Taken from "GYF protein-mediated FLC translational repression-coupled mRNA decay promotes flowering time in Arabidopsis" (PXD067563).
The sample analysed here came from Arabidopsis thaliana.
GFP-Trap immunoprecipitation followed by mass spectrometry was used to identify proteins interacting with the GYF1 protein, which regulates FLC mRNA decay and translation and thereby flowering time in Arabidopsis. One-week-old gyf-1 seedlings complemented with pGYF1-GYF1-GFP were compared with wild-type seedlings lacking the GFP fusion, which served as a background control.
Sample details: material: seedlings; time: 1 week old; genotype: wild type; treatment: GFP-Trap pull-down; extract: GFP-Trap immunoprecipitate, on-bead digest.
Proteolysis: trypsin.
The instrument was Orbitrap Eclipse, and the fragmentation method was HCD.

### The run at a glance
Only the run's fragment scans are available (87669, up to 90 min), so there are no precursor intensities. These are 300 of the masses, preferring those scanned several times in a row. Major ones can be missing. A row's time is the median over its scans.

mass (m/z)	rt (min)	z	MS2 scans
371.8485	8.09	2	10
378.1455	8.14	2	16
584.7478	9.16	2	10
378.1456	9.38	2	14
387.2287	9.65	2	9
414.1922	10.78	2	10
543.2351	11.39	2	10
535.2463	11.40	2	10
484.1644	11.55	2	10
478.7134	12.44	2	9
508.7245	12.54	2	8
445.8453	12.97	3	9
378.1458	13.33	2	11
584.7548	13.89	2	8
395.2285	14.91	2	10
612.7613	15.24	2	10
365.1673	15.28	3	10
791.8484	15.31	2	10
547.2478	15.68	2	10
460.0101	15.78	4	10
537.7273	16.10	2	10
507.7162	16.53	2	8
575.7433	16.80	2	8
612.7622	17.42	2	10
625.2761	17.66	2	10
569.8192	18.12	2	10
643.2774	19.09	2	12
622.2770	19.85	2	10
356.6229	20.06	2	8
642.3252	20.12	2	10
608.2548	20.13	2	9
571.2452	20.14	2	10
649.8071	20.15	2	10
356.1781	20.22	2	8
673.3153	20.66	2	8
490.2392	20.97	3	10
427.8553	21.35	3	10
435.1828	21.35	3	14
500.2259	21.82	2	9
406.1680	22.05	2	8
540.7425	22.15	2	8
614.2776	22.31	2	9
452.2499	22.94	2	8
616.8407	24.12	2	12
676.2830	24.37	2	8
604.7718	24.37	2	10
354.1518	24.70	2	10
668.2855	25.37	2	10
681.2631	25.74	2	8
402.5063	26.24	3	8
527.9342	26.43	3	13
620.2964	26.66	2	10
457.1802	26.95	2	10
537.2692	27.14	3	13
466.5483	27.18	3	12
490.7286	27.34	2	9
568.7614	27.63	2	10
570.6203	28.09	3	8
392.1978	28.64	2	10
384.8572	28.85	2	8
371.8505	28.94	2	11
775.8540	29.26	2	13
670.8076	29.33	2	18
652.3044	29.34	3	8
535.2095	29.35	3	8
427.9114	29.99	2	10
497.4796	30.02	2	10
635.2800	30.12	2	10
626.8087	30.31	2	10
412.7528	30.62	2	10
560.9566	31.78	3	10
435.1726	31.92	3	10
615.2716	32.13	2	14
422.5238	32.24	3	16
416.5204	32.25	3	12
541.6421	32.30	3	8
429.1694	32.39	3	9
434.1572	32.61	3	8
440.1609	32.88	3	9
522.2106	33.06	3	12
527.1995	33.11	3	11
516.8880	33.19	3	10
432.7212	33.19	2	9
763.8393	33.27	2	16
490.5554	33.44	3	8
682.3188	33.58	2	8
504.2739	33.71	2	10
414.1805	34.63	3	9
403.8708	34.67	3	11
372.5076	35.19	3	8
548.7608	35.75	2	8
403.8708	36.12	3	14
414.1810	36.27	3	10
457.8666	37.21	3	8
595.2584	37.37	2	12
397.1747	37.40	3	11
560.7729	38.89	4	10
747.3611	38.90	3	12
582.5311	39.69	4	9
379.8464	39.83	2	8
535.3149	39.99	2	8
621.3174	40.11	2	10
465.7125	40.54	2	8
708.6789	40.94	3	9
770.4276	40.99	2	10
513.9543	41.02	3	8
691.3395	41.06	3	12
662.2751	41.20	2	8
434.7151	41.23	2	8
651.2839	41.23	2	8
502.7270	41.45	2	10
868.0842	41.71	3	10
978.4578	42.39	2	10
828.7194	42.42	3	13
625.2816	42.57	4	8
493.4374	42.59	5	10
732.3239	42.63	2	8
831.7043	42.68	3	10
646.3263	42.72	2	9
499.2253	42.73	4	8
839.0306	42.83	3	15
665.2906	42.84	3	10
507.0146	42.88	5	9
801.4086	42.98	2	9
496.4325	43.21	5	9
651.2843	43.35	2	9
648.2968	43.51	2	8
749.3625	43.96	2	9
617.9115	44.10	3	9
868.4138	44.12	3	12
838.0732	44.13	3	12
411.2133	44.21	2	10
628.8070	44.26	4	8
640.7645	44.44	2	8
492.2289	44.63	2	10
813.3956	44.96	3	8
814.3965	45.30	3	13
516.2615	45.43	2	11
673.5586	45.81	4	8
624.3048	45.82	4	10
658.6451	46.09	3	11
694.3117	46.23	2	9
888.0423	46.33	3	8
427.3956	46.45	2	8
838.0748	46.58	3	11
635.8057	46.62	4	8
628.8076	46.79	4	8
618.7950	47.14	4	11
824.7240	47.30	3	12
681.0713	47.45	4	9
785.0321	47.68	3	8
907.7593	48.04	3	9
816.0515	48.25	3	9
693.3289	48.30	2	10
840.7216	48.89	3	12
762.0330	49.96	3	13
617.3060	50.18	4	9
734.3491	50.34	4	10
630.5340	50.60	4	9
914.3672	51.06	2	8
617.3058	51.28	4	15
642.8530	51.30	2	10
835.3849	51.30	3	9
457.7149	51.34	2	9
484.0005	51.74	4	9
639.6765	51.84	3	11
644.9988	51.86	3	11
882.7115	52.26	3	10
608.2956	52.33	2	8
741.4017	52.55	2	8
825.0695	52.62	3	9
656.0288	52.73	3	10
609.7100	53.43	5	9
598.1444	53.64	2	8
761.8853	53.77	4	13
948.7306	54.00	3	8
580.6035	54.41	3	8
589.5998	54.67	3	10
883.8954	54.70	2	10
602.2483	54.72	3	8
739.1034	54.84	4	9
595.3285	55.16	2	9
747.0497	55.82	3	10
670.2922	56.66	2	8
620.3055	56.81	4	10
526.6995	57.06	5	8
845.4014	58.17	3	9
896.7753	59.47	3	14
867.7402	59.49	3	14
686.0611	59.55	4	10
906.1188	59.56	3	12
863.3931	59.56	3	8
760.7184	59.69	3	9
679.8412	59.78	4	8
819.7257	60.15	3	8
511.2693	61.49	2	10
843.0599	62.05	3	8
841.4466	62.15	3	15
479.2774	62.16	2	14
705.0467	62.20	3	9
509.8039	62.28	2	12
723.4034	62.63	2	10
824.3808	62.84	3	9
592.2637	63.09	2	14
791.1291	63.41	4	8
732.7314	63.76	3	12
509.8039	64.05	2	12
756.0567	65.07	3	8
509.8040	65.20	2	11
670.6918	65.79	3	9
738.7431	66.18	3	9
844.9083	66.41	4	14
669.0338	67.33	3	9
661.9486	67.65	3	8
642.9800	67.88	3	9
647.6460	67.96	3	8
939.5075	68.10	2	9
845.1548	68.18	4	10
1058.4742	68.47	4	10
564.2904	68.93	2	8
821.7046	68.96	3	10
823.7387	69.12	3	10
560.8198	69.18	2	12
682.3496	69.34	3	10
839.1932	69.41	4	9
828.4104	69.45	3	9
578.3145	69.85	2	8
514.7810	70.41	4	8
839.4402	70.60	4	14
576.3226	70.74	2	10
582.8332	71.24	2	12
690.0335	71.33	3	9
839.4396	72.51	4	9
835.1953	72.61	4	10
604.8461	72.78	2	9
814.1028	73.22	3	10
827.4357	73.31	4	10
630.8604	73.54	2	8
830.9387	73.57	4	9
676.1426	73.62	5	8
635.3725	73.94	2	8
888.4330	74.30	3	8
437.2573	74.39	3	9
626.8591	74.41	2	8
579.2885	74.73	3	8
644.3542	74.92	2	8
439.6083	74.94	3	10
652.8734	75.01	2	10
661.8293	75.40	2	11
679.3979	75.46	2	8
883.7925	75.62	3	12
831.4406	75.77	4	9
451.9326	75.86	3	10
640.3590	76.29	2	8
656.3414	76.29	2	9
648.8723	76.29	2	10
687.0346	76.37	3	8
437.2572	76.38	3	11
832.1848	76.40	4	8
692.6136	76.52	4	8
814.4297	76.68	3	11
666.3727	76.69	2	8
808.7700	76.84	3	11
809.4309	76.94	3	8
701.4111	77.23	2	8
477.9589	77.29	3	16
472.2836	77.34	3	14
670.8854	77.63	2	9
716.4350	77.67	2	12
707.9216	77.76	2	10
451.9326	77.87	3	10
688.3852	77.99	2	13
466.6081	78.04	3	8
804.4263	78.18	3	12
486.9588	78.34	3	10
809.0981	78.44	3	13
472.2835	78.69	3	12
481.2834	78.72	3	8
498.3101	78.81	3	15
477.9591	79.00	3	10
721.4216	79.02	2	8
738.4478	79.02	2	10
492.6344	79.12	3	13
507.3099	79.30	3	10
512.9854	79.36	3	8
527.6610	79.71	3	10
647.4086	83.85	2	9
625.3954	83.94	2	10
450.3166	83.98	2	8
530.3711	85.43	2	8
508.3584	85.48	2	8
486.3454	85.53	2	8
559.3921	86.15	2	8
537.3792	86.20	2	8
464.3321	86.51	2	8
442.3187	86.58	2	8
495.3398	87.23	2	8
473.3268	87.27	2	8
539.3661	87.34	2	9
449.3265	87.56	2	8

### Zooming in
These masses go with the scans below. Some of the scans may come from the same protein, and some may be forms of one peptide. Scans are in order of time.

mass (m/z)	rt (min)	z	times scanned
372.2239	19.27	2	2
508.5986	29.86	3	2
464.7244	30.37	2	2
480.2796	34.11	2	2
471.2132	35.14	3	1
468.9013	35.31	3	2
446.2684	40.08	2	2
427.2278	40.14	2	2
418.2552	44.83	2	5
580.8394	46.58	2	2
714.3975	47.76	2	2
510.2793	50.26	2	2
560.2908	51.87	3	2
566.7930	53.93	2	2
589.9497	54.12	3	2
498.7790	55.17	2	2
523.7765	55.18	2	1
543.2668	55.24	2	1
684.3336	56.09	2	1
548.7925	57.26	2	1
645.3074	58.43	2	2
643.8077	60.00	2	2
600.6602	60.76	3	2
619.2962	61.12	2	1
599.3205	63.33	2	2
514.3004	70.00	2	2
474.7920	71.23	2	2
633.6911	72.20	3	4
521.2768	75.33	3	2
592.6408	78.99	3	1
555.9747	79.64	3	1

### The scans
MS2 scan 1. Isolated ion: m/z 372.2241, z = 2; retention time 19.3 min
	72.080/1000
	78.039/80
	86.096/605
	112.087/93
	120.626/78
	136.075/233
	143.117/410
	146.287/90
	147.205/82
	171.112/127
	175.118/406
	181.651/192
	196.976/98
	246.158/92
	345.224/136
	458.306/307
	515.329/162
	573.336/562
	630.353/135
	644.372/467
Proposed sequence: VADLVAR
Est. probability: 0.98
Other candidates: nothing close
Matched peaks: 72.080 [imm V], 86.096 [imm L/I], 112.087 [imm R-NH3], 143.117 [a(2)], 171.112 [b(2)], 175.118 [y(1)], 246.158 [y(2)], 345.224 [y(3)], 458.306 [y(4)], 573.336 [y(5)], 644.372 [y(6)]

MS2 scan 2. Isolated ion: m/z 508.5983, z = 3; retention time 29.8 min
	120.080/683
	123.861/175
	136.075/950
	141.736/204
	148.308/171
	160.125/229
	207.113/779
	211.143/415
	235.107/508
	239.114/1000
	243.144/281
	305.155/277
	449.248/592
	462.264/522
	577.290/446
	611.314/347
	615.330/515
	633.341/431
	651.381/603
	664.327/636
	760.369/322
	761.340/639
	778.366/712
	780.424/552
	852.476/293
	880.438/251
Proposed sequence: THPIPSLNSDTSVR
Est. probability: 0.99
Other candidates: nothing close
Matched peaks: 211.143 [int(PI)], 239.114 [b(2)], 449.248 [b(4)], 462.264 [y(4)], 577.290 [y(5)], 615.330 [b(6)-H2O], 633.341 [b(6)], 664.327 [y(6)], 760.369 [y(7)-H2O], 761.340 [y(7)-NH3], 778.366 [y(7)]

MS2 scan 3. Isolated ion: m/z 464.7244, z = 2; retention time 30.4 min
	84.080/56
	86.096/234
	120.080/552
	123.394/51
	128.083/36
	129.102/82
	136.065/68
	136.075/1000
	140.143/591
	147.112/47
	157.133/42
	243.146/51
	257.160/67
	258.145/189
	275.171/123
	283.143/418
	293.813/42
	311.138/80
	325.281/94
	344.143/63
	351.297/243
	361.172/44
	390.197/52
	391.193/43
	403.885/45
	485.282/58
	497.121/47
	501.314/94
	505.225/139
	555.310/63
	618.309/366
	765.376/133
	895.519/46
Proposed sequence: YFLDDQK
Est. probability: 0.99
Other candidates: nothing close
Matched peaks: 84.080 [imm K-NH3], 86.096 [imm L/I], 120.080 [imm F], 129.102 [y(1)-H2O], 136.075 [imm Y], 147.112 [y(1)], 257.160 [y(2)-H2O], 258.145 [y(2)-NH3], 275.171 [y(2)], 283.143 [a(2)], 311.138 [b(2)], 344.143 [int(LDD)], 390.197 [y(3)], 505.225 [y(4)], 618.309 [y(5)], 765.376 [y(6)]

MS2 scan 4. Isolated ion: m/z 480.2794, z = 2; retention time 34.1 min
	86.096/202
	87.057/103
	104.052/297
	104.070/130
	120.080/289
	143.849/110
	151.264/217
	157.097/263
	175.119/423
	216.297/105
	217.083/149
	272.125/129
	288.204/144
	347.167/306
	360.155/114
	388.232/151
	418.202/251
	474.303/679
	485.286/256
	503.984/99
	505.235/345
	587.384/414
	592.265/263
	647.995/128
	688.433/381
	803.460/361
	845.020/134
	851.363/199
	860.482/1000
Proposed sequence: VGDTISVIR
Est. probability: 0.99
Other candidates: nothing close
Matched peaks: 86.096 [imm L/I], 157.097 [b(2)], 175.119 [y(1)], 217.083 [int(DT)], 272.125 [b(3)], 288.204 [y(2)], 474.303 [y(4)], 587.384 [y(5)], 688.433 [y(6)], 803.460 [y(7)], 860.482 [y(8)]

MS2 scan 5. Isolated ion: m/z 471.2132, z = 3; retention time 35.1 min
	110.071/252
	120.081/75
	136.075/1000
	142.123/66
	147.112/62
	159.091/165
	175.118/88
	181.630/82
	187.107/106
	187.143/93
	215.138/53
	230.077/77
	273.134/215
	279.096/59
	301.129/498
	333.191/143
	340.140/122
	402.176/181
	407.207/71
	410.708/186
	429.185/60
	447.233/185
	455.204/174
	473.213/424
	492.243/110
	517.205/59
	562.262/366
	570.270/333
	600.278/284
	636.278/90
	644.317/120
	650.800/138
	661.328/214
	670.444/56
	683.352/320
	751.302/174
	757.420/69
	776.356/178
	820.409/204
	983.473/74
Proposed sequence: HYTAYDVDNWK
Est. probability: 0.99
Other candidates: nothing close
Matched peaks: 110.071 [imm H], 136.075 [imm Y], 147.112 [y(1)], 159.091 [imm W], 230.077 [int(DN)], 273.134 [a(2)], 279.096 [int(YD)], 301.129 [b(2)], 333.191 [y(2)], 402.176 [b(3)], 447.233 [y(3)], 455.204 [b(4)-H2O], 473.213 [b(4)], 562.262 [y(4)], 636.278 [b(5)], 661.328 [y(5)], 751.302 [b(6)], 776.356 [y(6)]
Likely also present: LTSEYHIYMTR/3 at m/z 471.90, with 175.118 [y(1)], 215.138 [b(2)], 407.207 [y(3)], 570.270 [y(4)], 683.352 [y(5)], 820.409 [y(6)], 983.473 [y(7)]

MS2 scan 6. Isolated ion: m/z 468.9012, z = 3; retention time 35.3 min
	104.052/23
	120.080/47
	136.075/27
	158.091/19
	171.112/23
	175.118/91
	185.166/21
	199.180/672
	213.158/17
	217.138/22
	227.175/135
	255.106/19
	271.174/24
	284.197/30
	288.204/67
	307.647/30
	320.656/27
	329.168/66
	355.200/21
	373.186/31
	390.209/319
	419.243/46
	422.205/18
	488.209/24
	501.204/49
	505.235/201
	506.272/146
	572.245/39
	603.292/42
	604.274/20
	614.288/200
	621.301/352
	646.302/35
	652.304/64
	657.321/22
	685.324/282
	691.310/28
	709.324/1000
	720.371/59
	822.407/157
Proposed sequence: IDRNDAVDSMLR
Est. probability: 0.99
Other candidates: nothing close
Matched peaks: 104.052 [imm M], 158.091 [y(1)-NH3], 175.118 [y(1)], 271.174 [y(2)-NH3], 288.204 [y(2)], 307.647 [b(5) 2+], 419.243 [y(3)], 501.204 [int(DRND)], 506.272 [y(4)], 603.292 [y(5)-H2O], 604.274 [y(5)-NH3], 614.288 [b(5)], 621.301 [y(5)], 646.302 [y(11) 2+], 685.324 [b(6)], 720.371 [y(6)]
Likely also present: IIGFDNTR/2 at m/z 468.25, with 227.175 [b(2)], 284.197 [b(3)], 390.209 [y(3)], 505.235 [y(4)], 652.304 [y(5)], 709.324 [y(6)], 822.407 [y(7)]

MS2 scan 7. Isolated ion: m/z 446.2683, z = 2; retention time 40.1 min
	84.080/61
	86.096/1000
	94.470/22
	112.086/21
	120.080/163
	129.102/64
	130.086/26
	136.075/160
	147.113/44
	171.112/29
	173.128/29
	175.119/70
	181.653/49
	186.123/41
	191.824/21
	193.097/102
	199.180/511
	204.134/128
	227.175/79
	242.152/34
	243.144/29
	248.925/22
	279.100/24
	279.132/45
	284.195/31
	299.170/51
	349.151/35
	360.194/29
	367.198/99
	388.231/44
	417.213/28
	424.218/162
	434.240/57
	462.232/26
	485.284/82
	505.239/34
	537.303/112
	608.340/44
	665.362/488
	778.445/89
Proposed sequence: LLGALGYGK
Est. probability: 0.99
Other candidates: nothing close
Matched peaks: 84.080 [imm K-NH3], 86.096 [imm L/I], 129.102 [y(1)-H2O], 130.086 [y(1)-NH3], 136.075 [imm Y], 147.113 [y(1)], 171.112 [int(LG)], 186.123 [y(2)-H2O], 199.180 [a(2)], 204.134 [y(2)], 227.175 [b(2)], 242.152 [int(LGA)], 284.195 [b(3)], 299.170 [int(GALG)], 367.198 [y(3)], 424.218 [y(4)], 537.303 [y(5)], 608.340 [y(6)], 665.362 [y(7)], 778.445 [y(8)]

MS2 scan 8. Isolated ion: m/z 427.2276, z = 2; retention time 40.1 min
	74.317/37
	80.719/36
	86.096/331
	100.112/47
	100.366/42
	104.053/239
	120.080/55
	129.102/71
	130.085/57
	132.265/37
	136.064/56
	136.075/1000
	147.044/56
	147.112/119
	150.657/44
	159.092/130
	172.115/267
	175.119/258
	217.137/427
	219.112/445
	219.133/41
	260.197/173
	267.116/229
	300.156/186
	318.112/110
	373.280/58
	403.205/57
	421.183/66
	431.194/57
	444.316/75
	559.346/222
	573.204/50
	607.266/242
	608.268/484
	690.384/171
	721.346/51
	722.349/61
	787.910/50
Proposed sequence: YMDALLK
Est. probability: 0.99
Other candidates: nothing close
Matched peaks: 86.096 [imm L/I], 104.053 [imm M], 129.102 [y(1)-H2O], 130.085 [y(1)-NH3], 136.075 [imm Y], 147.112 [y(1)], 260.197 [y(2)], 267.116 [a(2)], 300.156 [int(DAL)], 318.112 [int(MDA)], 373.280 [y(3)], 431.194 [int(MDAL)], 444.316 [y(4)], 559.346 [y(5)], 690.384 [y(6)]

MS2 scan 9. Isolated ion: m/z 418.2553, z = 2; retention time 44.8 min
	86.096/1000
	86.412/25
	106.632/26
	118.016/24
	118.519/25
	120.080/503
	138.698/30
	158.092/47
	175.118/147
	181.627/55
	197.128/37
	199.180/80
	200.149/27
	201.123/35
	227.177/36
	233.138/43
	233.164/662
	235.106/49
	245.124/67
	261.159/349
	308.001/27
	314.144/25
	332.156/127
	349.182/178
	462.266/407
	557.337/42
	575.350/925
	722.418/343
Proposed sequence: IFLISSR
Est. probability: 0.98
Other candidates: nothing close
Matched peaks: 86.096 [imm L/I], 120.080 [imm F], 158.092 [y(1)-NH3], 175.118 [y(1)], 199.180 [int(LI-CO)], 201.123 [int(IS)], 227.177 [int(LI)], 233.164 [a(2)], 245.124 [y(2)-NH3], 261.159 [b(2)], 332.156 [y(3)-NH3], 349.182 [y(3)], 462.266 [y(4)], 557.337 [y(5)-H2O], 575.350 [y(5)], 722.418 [y(6)]

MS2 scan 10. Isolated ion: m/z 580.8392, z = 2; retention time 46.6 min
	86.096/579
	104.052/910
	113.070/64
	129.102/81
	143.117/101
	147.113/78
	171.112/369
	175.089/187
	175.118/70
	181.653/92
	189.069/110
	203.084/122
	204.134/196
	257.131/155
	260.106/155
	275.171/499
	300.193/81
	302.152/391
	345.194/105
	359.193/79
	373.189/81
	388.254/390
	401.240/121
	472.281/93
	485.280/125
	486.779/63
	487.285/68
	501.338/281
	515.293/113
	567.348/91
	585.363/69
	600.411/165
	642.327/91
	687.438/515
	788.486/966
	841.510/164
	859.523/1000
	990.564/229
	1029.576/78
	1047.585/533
Proposed sequence: LGMATSVIIAGK
Est. probability: 0.99
Other candidates: nothing close
Matched peaks: 86.096 [imm L/I], 104.052 [imm M], 129.102 [y(1)-H2O], 143.117 [a(2)], 147.113 [y(1)], 171.112 [b(2)], 175.089 [int(MA-CO)], 189.069 [int(GM)], 203.084 [int(MA)], 204.134 [y(2)], 260.106 [int(GMA)], 275.171 [y(3)], 300.193 [int(SVI)], 302.152 [b(3)], 345.194 [a(4)], 359.193 [int(ATSV)], 373.189 [b(4)], 388.254 [y(4)], 401.240 [int(TSVI)], 486.779 [y(10)-H2O 2+], 487.285 [y(10)-H2O 2+ iso1], 501.338 [y(5)], 515.293 [y(11)-H2O 2+], 600.411 [y(6)], 642.327 [b(7)-H2O], 687.438 [y(7)], 788.486 [y(8)], 841.510 [y(9)-H2O], 859.523 [y(9)], 990.564 [y(10)], 1029.576 [y(11)-H2O], 1047.585 [y(11)]

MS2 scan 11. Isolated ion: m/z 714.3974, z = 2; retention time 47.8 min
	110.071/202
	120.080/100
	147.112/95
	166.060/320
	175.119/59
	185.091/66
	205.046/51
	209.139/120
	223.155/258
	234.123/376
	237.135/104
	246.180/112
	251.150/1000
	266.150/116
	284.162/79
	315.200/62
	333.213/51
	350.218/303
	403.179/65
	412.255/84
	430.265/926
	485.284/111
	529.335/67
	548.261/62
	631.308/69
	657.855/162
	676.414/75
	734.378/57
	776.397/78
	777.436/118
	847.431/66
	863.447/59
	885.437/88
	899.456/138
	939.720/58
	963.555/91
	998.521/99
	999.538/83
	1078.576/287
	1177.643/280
Proposed sequence: LHVDSVTFVPSVK
Est. probability: 0.99
Other candidates: nothing close
Matched peaks: 110.071 [imm H], 120.080 [imm F], 147.112 [y(1)], 185.091 [int(PS)], 209.139 [int(HV-CO)], 223.155 [a(2)], 237.135 [int(HV)], 246.180 [y(2)], 251.150 [b(2)], 266.150 [int(VPS-H2O)], 284.162 [int(VPS)], 315.200 [y(3)-H2O], 333.213 [y(3)], 350.218 [b(3)], 403.179 [int(DSVT)], 412.255 [y(4)-H2O], 430.265 [y(4)], 529.335 [y(5)], 657.855 [y(12) 2+], 734.378 [b(7)-H2O], 899.456 [b(8)], 963.555 [y(9)], 998.521 [b(9)], 1078.576 [y(10)], 1177.643 [y(11)]

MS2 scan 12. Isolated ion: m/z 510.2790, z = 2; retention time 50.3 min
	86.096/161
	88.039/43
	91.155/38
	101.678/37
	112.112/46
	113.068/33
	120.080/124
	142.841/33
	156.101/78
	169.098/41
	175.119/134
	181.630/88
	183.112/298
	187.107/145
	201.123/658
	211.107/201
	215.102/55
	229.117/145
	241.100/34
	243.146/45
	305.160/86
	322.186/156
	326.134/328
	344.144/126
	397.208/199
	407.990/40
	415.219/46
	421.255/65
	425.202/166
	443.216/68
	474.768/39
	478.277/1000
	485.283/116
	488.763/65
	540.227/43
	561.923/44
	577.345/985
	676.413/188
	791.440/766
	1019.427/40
Proposed sequence: EVDVVGVFR
Est. probability: 0.99
Other candidates: nothing close
Matched peaks: 88.039 [imm D], 120.080 [imm F], 175.119 [y(1)], 187.107 [int(VD-CO)], 201.123 [a(2)], 211.107 [b(2)-H2O], 215.102 [int(VD)], 229.117 [b(2)], 305.160 [y(2)-NH3], 322.186 [y(2)], 326.134 [b(3)-H2O], 344.144 [b(3)], 415.219 [a(4)], 421.255 [y(3)], 425.202 [b(4)-H2O], 443.216 [b(4)], 478.277 [y(4)], 577.345 [y(5)], 676.413 [y(6)], 791.440 [y(7)]

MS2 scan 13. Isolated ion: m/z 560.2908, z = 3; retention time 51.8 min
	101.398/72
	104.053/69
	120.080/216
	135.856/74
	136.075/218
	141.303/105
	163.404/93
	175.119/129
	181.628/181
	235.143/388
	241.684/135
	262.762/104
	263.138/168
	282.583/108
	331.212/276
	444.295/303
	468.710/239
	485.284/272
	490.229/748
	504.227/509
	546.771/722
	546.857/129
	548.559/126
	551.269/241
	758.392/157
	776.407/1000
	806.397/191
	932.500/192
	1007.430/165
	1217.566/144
Proposed sequence: YVLDQQGVGGSMIGVR
Est. probability: 0.90
Other candidates: nothing close
Matched peaks: 104.053 [imm M], 136.075 [imm Y], 175.119 [y(1)], 235.143 [a(2)], 263.138 [b(2)], 331.212 [y(3)], 444.295 [y(4)], 758.392 [y(15) 2+], 776.407 [y(8)], 932.500 [y(10)], 1217.566 [b(12)-H2O]

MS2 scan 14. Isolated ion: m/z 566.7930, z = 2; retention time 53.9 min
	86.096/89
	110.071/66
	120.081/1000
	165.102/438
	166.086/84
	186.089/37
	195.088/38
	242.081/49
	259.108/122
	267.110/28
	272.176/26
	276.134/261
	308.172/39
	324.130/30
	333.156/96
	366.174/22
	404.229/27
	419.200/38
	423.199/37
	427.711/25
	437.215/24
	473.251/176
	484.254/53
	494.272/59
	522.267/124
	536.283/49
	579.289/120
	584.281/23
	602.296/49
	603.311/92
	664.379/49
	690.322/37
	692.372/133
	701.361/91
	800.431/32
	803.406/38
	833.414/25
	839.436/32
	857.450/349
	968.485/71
Proposed sequence: FQGVVEHGLF
Est. probability: 0.99
Other candidates: nothing close
Matched peaks: 86.096 [imm L/I], 110.071 [imm H], 120.081 [imm F], 166.086 [y(1)], 186.089 [int(QG)], 195.088 [int(HG)], 259.108 [b(2)-NH3], 267.110 [int(EH)], 276.134 [b(2)], 308.172 [int(HGL)], 324.130 [int(EHG)], 333.156 [b(3)], 419.200 [b(8)-NH3 2+], 423.199 [int(VEHG)], 427.711 [b(8) 2+], 437.215 [int(EHGL)], 473.251 [y(4)], 484.254 [b(9) 2+], 584.281 [y(5)-H2O], 602.296 [y(5)], 701.361 [y(6)], 800.431 [y(7)], 839.436 [y(8)-H2O], 857.450 [y(8)], 968.485 [y(9)-NH3]

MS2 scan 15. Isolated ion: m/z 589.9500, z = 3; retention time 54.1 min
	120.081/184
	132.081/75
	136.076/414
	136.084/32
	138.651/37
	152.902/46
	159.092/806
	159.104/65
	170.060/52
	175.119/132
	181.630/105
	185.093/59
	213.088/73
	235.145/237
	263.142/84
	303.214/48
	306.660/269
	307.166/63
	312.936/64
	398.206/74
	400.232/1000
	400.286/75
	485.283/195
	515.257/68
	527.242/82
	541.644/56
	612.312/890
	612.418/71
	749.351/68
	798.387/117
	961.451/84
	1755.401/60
Proposed sequence: YVSAGSIEYWPDPQR
Est. probability: 0.99
Other candidates: nothing close
Matched peaks: 136.076 [imm Y], 159.092 [imm W], 175.119 [y(1)], 185.093 [int(PD-CO)], 213.088 [int(PD)], 235.145 [a(2)], 263.142 [b(2)], 306.660 [y(5) 2+], 400.232 [y(3)], 515.257 [y(4)], 612.312 [y(5)], 798.387 [y(6)], 961.451 [y(7)]

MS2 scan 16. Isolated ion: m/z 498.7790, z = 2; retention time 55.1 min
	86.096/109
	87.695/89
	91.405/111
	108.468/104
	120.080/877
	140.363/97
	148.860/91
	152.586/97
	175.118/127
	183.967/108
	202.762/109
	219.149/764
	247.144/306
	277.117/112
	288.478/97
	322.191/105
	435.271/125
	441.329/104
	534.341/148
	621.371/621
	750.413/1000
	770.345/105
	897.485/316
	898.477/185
Proposed sequence: VFESVLFR
Est. probability: 0.99
Other candidates: nothing close
Matched peaks: 86.096 [imm L/I], 120.080 [imm F], 175.118 [y(1)], 219.149 [a(2)], 247.144 [b(2)], 277.117 [int(FE)], 322.191 [y(2)], 435.271 [y(3)], 534.341 [y(4)], 621.371 [y(5)], 750.413 [y(6)], 897.485 [y(7)]

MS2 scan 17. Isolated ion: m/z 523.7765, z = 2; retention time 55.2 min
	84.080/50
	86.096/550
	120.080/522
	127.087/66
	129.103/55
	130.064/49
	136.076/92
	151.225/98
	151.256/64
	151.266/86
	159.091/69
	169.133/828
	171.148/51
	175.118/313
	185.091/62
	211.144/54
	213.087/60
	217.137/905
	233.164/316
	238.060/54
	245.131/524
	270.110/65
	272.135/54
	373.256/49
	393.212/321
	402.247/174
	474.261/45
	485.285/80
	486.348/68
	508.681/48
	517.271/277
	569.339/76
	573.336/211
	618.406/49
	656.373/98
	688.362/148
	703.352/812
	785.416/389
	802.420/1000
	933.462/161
Proposed sequence: LMVWDLNR
Est. probability: 0.50
Other candidates: LMVWDINR 0.50
Matched peaks, taking the likeliest candidate: 86.096 [imm L/I], 159.091 [imm W], 175.118 [y(1)], 217.137 [a(2)], 245.131 [b(2)], 272.135 [y(2)-NH3], 402.247 [y(3)], 517.271 [y(4)], 703.352 [y(5)], 802.420 [y(6)], 933.462 [y(7)]

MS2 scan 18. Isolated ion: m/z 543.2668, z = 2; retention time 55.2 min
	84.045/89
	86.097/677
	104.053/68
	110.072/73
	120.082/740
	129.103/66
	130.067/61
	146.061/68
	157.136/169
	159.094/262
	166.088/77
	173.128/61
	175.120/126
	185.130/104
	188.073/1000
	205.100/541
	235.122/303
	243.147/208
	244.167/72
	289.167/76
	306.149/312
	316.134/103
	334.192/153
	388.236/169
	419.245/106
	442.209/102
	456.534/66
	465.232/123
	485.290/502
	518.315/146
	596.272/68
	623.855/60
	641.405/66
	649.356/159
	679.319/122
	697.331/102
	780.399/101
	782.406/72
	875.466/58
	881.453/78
Proposed sequence: IAPHVMMTW
Est. probability: 0.99
Other candidates: nothing close
Matched peaks: 86.097 [imm L/I], 104.053 [imm M], 110.072 [imm H], 157.136 [a(2)], 159.094 [imm W], 185.130 [b(2)], 205.100 [y(1)], 306.149 [y(2)], 334.192 [int(PHV)], 419.245 [b(4)], 442.209 [y(7)-H2O 2+], 465.232 [int(PHVM)], 518.315 [b(5)], 596.272 [int(PHVMM)], 649.356 [b(6)], 780.399 [b(7)], 881.453 [b(8)]

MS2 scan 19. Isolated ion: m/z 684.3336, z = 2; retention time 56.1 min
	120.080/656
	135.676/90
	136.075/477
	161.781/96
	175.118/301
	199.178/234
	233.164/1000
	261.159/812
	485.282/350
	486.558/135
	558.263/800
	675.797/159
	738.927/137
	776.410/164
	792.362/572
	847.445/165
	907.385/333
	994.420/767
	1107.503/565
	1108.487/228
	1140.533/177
Proposed sequence: FLLSDSFPGNDR
Est. probability: 0.99
Other candidates: nothing close
Matched peaks: 120.080 [imm F], 175.118 [y(1)], 233.164 [a(2)], 261.159 [b(2)], 558.263 [y(5)], 792.362 [y(7)], 907.385 [y(8)], 994.420 [y(9)], 1107.503 [y(10)]

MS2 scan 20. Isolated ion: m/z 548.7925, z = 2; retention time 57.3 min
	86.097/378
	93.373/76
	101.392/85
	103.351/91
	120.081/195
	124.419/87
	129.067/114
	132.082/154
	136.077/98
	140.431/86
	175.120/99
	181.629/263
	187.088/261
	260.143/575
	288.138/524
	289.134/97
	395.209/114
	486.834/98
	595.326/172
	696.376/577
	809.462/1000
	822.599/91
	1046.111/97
Proposed sequence: TWLTSLGYR
Est. probability: 0.99
Other candidates: nothing close
Matched peaks: 86.097 [imm L/I], 136.077 [imm Y], 175.120 [y(1)], 260.143 [a(2)], 288.138 [b(2)], 395.209 [y(3)], 595.326 [y(5)], 696.376 [y(6)], 809.462 [y(7)]

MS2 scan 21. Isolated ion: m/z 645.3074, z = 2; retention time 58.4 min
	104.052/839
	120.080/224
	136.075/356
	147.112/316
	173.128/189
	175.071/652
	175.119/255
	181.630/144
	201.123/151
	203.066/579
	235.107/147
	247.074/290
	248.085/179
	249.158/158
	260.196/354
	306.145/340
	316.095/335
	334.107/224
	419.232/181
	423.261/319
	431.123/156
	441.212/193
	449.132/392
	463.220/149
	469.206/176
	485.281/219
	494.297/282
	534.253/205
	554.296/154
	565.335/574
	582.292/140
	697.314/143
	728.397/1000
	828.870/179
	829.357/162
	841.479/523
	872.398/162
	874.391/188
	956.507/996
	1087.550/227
Proposed sequence: DSMDLYAAYIK
Est. probability: 0.99
Other candidates: nothing close
Matched peaks: 104.052 [imm M], 136.075 [imm Y], 147.112 [y(1)], 175.071 [a(2)], 203.066 [b(2)], 235.107 [int(YA)], 247.074 [int(MD)], 260.196 [y(2)], 306.145 [int(YAA)], 316.095 [b(3)-H2O], 334.107 [b(3)], 419.232 [int(LYAA)], 423.261 [y(3)], 431.123 [b(4)-H2O], 449.132 [b(4)], 463.220 [int(DLYA)], 469.206 [int(YAAY)], 494.297 [y(4)], 565.335 [y(5)], 728.397 [y(6)], 841.479 [y(7)], 956.507 [y(8)], 1087.550 [y(9)]

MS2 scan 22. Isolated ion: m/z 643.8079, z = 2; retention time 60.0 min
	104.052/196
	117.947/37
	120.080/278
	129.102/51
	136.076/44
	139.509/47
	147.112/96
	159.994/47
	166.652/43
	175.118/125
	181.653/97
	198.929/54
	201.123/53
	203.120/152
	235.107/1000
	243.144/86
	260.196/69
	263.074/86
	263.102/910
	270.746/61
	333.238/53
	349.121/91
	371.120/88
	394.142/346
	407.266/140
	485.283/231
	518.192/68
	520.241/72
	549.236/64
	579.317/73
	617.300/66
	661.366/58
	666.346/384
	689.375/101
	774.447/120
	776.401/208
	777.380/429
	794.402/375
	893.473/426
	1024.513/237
Proposed sequence: DFMVQSGDFLK
Est. probability: 0.99
Other candidates: nothing close
Matched peaks: 104.052 [imm M], 120.080 [imm F], 129.102 [y(1)-H2O], 147.112 [y(1)], 235.107 [a(2)], 260.196 [y(2)], 263.102 [b(2)], 394.142 [b(3)], 407.266 [y(3)], 579.317 [y(5)], 666.346 [y(6)], 776.401 [y(7)-H2O], 777.380 [y(7)-NH3], 794.402 [y(7)], 893.473 [y(8)], 1024.513 [y(9)]

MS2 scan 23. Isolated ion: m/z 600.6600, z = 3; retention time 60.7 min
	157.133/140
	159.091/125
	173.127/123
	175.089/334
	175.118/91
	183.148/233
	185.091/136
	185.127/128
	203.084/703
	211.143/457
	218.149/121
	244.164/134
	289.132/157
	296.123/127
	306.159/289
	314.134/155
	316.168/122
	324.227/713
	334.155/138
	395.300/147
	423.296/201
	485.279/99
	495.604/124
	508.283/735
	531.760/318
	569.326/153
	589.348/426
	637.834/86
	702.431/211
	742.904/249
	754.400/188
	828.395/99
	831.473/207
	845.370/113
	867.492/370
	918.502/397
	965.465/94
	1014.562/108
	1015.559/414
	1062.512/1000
Proposed sequence: MAIPLLVPHMNLHDAK
Est. probability: 0.90
Other candidates: nothing close
Matched peaks: 175.089 [a(2)], 203.084 [b(2)], 218.149 [y(2)], 316.168 [b(3)], 324.227 [int(IPL)], 423.296 [int(PLLV)], 495.604 [y(13) 3+], 531.760 [y(9) 2+], 637.834 [y(11) 2+], 742.904 [y(13) 2+], 828.395 [y(7)], 965.465 [y(8)], 1062.512 [y(9)]
Likely also present: IAPSELGILMR/2 at m/z 600.34, with 175.118 [y(1)], 185.127 [b(2)], 306.159 [y(2)], 589.348 [y(5)], 702.431 [y(6)], 831.473 [y(7)], 918.502 [y(8)], 1015.559 [y(9)]

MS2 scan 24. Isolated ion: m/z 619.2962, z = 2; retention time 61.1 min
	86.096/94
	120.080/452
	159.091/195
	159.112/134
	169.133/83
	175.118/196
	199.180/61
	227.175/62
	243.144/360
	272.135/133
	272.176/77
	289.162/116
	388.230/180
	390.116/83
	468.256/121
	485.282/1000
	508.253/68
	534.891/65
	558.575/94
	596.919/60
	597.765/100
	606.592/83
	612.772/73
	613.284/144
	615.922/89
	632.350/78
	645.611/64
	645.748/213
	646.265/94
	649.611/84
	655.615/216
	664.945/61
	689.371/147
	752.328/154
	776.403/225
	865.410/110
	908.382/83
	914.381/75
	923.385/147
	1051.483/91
Proposed sequence: SVWLEDAFDR
Est. probability: 0.99
Other candidates: nothing close
Matched peaks: 86.096 [imm L/I], 120.080 [imm F], 159.091 [imm W], 159.112 [a(2)], 175.118 [y(1)], 272.135 [y(2)-H2O], 468.256 [b(4)-H2O], 508.253 [y(4)], 752.328 [y(6)], 865.410 [y(7)], 1051.483 [y(8)]

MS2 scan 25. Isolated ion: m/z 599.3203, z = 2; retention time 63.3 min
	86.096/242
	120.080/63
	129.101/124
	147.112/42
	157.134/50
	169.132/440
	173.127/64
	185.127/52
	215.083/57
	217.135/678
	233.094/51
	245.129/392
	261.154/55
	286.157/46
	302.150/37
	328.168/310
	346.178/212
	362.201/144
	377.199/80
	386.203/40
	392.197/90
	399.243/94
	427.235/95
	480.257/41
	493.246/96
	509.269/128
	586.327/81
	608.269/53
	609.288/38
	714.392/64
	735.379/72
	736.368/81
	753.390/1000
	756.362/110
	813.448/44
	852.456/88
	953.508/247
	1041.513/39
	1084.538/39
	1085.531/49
Proposed sequence: IMTVPFFTNK
Est. probability: 0.99
Other candidates: nothing close
Matched peaks: 86.096 [imm L/I], 120.080 [imm F], 129.101 [y(1)-H2O], 147.112 [y(1)], 215.083 [int(MT-H2O)], 217.135 [a(2)], 233.094 [int(MT)], 245.129 [b(2)], 261.154 [y(2)], 328.168 [b(3)-H2O], 346.178 [b(3)], 362.201 [y(3)], 377.199 [y(6) 2+], 392.197 [int(PFF)], 427.235 [b(4)-H2O], 509.269 [y(4)], 735.379 [y(6)-H2O], 736.368 [y(6)-NH3], 753.390 [y(6)], 852.456 [y(7)], 953.508 [y(8)], 1084.538 [y(9)]

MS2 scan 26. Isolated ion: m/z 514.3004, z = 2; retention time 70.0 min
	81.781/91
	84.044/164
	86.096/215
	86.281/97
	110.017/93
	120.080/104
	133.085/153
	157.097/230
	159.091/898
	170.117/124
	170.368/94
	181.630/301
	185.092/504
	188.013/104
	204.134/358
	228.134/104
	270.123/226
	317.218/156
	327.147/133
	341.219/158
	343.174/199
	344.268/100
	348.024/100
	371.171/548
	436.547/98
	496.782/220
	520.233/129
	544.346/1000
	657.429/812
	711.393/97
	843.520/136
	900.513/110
Proposed sequence: (+26)-TGWIGGLLGK
Est. probability: 0.65
Other candidates: (+26)-TGWLGGLLGK 0.20; something else 0.15
Matched peaks, taking the likeliest candidate: 86.096 [imm L/I], 157.097 [a(2)], 159.091 [imm W], 185.092 [b(2)], 204.134 [y(2)], 228.134 [int(IGG)], 317.218 [y(3)], 341.219 [int(IGGL)], 343.174 [a(3)], 371.171 [b(3)], 544.346 [y(6)], 657.429 [y(7)]

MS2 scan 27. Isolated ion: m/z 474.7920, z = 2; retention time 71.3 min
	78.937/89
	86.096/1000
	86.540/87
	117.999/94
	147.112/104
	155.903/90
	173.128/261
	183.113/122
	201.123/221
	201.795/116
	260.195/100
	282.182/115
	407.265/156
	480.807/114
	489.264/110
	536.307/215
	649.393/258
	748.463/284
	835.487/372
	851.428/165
Proposed sequence: LSVLEFLK
Est. probability: 0.99
Other candidates: nothing close
Matched peaks: 86.096 [imm L/I], 147.112 [y(1)], 173.128 [a(2)], 183.113 [b(2)-H2O], 201.123 [b(2)], 260.195 [y(2)], 282.182 [b(3)-H2O], 407.265 [y(3)], 536.307 [y(4)], 649.393 [y(5)], 748.463 [y(6)], 835.487 [y(7)]

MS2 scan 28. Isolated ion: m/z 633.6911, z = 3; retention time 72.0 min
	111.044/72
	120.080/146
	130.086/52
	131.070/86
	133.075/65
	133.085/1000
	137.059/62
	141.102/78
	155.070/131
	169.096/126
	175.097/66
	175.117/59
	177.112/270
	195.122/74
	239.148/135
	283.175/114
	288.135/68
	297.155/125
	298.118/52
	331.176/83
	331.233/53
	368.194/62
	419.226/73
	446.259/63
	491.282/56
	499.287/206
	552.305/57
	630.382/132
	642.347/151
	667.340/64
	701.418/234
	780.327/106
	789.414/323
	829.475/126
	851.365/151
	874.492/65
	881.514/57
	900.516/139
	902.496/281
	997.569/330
Proposed sequence: KVDVEAFLPAQAAIDAIK
Est. probability: 0.99
Other candidates: nothing close
Matched peaks: 120.080 [imm F], 130.086 [y(1)-NH3], 141.102 [int(PA-CO)], 169.096 [int(PA)], 297.155 [int(PAQ)], 331.233 [y(3)], 368.194 [int(PAQA)], 446.259 [y(4)], 499.287 [y(10) 2+], 630.382 [y(6)], 642.347 [b(6)], 701.418 [y(7)], 789.414 [b(7)], 829.475 [y(8)], 900.516 [y(9)], 902.496 [b(8)], 997.569 [y(10)]

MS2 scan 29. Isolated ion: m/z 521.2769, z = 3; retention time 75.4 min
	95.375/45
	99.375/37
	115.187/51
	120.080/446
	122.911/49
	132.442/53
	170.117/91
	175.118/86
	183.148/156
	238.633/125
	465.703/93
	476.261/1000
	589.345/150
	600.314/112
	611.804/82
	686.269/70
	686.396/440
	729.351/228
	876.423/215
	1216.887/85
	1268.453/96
Proposed sequence: KWGDIEFPLPFGR
Est. probability: 0.99
Other candidates: nothing close
Matched peaks: 120.080 [imm F], 175.118 [y(1)], 238.633 [y(4) 2+], 476.261 [y(4)], 589.345 [y(5)], 600.314 [b(5)], 686.396 [y(6)], 729.351 [b(6)], 876.423 [b(7)]

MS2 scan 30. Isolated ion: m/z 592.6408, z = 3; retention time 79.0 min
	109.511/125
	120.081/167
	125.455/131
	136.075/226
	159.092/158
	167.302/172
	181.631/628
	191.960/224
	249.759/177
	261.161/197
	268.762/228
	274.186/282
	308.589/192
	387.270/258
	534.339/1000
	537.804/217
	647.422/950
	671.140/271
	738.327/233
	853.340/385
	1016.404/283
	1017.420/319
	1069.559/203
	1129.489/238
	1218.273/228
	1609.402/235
Proposed sequence: WGEHEVDYLLFIVR
Est. probability: 0.99
Other candidates: nothing close
Matched peaks: 120.081 [imm F], 136.075 [imm Y], 159.092 [imm W], 261.161 [int(LF)], 274.186 [y(2)], 387.270 [y(3)], 534.339 [y(4)], 647.422 [y(5)], 738.327 [b(6)], 853.340 [b(7)], 1016.404 [b(8)], 1129.489 [b(9)]

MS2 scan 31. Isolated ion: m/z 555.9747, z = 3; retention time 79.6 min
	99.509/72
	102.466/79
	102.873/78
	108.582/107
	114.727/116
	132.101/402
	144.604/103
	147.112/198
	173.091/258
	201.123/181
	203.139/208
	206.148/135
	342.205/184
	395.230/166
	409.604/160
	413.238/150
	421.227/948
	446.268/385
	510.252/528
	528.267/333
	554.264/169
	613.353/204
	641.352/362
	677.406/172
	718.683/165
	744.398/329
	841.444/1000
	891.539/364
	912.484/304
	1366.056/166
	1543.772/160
Proposed sequence: EGIIDLLAPGTYYLK
Est. probability: 0.99
Other candidates: nothing close
Matched peaks: 147.112 [y(1)], 342.205 [int(IID)], 395.230 [b(4)-H2O], 413.238 [b(4)], 421.227 [y(7) 2+], 510.252 [b(5)-H2O], 528.267 [b(5)], 613.353 [a(6)], 641.352 [b(6)], 744.398 [y(6)], 841.444 [y(7)], 912.484 [y(8)]

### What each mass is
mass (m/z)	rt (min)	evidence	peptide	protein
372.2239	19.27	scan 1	VADLVAR	BXL4
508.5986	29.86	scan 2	THPIPSLNSDTSVR	GroES-like zinc-binding alcohol dehydrogenase family protein (Q9LXZ4)
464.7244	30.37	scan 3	YFLDDQK	RHM1 (or a close relative)
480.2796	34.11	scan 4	VGDTISVIR	T19K24.17
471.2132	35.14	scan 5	HYTAYDVDNWK	BXL4
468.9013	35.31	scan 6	IDRNDAVDSMLR	hypothetical protein (A0A7G2EEC1)
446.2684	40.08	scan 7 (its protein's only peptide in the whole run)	LLGALGYGK	TSO2 (rests on one peptide)
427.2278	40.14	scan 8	YMDALLK	SPP
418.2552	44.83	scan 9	IFLISSR	Uncharacterized protein (A0A178UIR5)
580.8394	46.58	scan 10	LGMATSVIIAGK	RPI3
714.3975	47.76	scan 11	LHVDSVTFVPSVK	CHI1
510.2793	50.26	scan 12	EVDVVGVFR	SDH
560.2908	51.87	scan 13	YVLDQQGVGGSMIGVR	hypothetical protein (A0A7G2EEC1)
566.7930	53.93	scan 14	FQGVVEHGLF	RPI3
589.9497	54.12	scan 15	YVSAGSIEYWPDPQR	VTE3
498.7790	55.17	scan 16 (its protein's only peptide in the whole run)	VFESVLFR	BIG3 (rests on one peptide)
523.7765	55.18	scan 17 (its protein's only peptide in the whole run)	LMVWDLNR (I or L uncertain)	MSI2 (or a close relative) (rests on one peptide)
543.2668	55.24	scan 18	IAPHVMMTW	DTC
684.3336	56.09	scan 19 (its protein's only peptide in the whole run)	FLLSDSFPGNDR	ALDH11A3 (rests on one peptide)
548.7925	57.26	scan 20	TWLTSLGYR	Uncharacterized protein (A0A178UIR5)
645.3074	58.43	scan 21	DSMDLYAAYIK	PPA2
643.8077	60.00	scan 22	DFMVQSGDFLK	CYP22
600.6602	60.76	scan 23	MAIPLLVPHMNLHDAK	CYP73A5
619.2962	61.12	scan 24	SVWLEDAFDR	SPP
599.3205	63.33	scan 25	IMTVPFFTNK	CYP73A5
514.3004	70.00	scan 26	(+26)-TGWIGGLLGK (I or L uncertain)	RHM1 (or a close relative)
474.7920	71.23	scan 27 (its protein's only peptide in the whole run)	LSVLEFLK	NCA1 (rests on one peptide)
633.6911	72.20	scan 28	KVDVEAFLPAQAAIDAIK	PPA2
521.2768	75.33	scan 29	KWGDIEFPLPFGR	ACLA-3 (or a close relative)
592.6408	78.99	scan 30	WGEHEVDYLLFIVR	IPP1
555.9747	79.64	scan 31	EGIIDLLAPGTYYLK	HMGS

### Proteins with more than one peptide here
- Scans 1 and 5: 2 peptides of Beta-D-xylosidase 4 (BXL4, Q9FLG1). These scans cover residues 70-76 and 226-236 of its 784 residues.
- Scans 3 and 26: 2 peptides of Trifunctional UDP-glucose 4,6-dehydratase/UDP-4-keto-6-deoxy-D-glucose 3,5-epimerase/UDP-4-keto-L-rhamnose-reductase RHM1 (RHM1, Q9SYM5). These scans cover residues 290-296 and 393-402 of its 669 residues. Each could also come from a close relative.
- Scans 6 and 13: 2 peptides of hypothetical protein (AT9943_LOCUS7852, A0A7G2EEC1). These scans cover residues 75-86 and 319-334 of its 2252 residues.
- Scans 8 and 24: 2 peptides of Stromal processing peptidase, chloroplastic (SPP, Q9FIH8). These scans cover residues 594-600 and 874-883 of its 1265 residues.
- Scans 9 and 20: 2 peptides of Uncharacterized protein (AXX17_At5g42130, A0A178UIR5). These scans cover residues 182-188 and 232-240 of its 272 residues.
- Scans 10 and 14: 2 peptides of Probable ribose-5-phosphate isomerase 3, chloroplastic (RPI3, Q9S726). These scans cover residues 247-268 of its 276 residues.
- Scans 21 and 28: 2 peptides of Soluble inorganic pyrophosphatase 2 (PPA2, P21216). These scans cover residues 185-213 of its 218 residues.
- Scans 23 and 25: 2 peptides of Trans-cinnamate 4-monooxygenase (CYP73A5, P92994). These scans cover residues 132-141 and 369-384 of its 505 residues.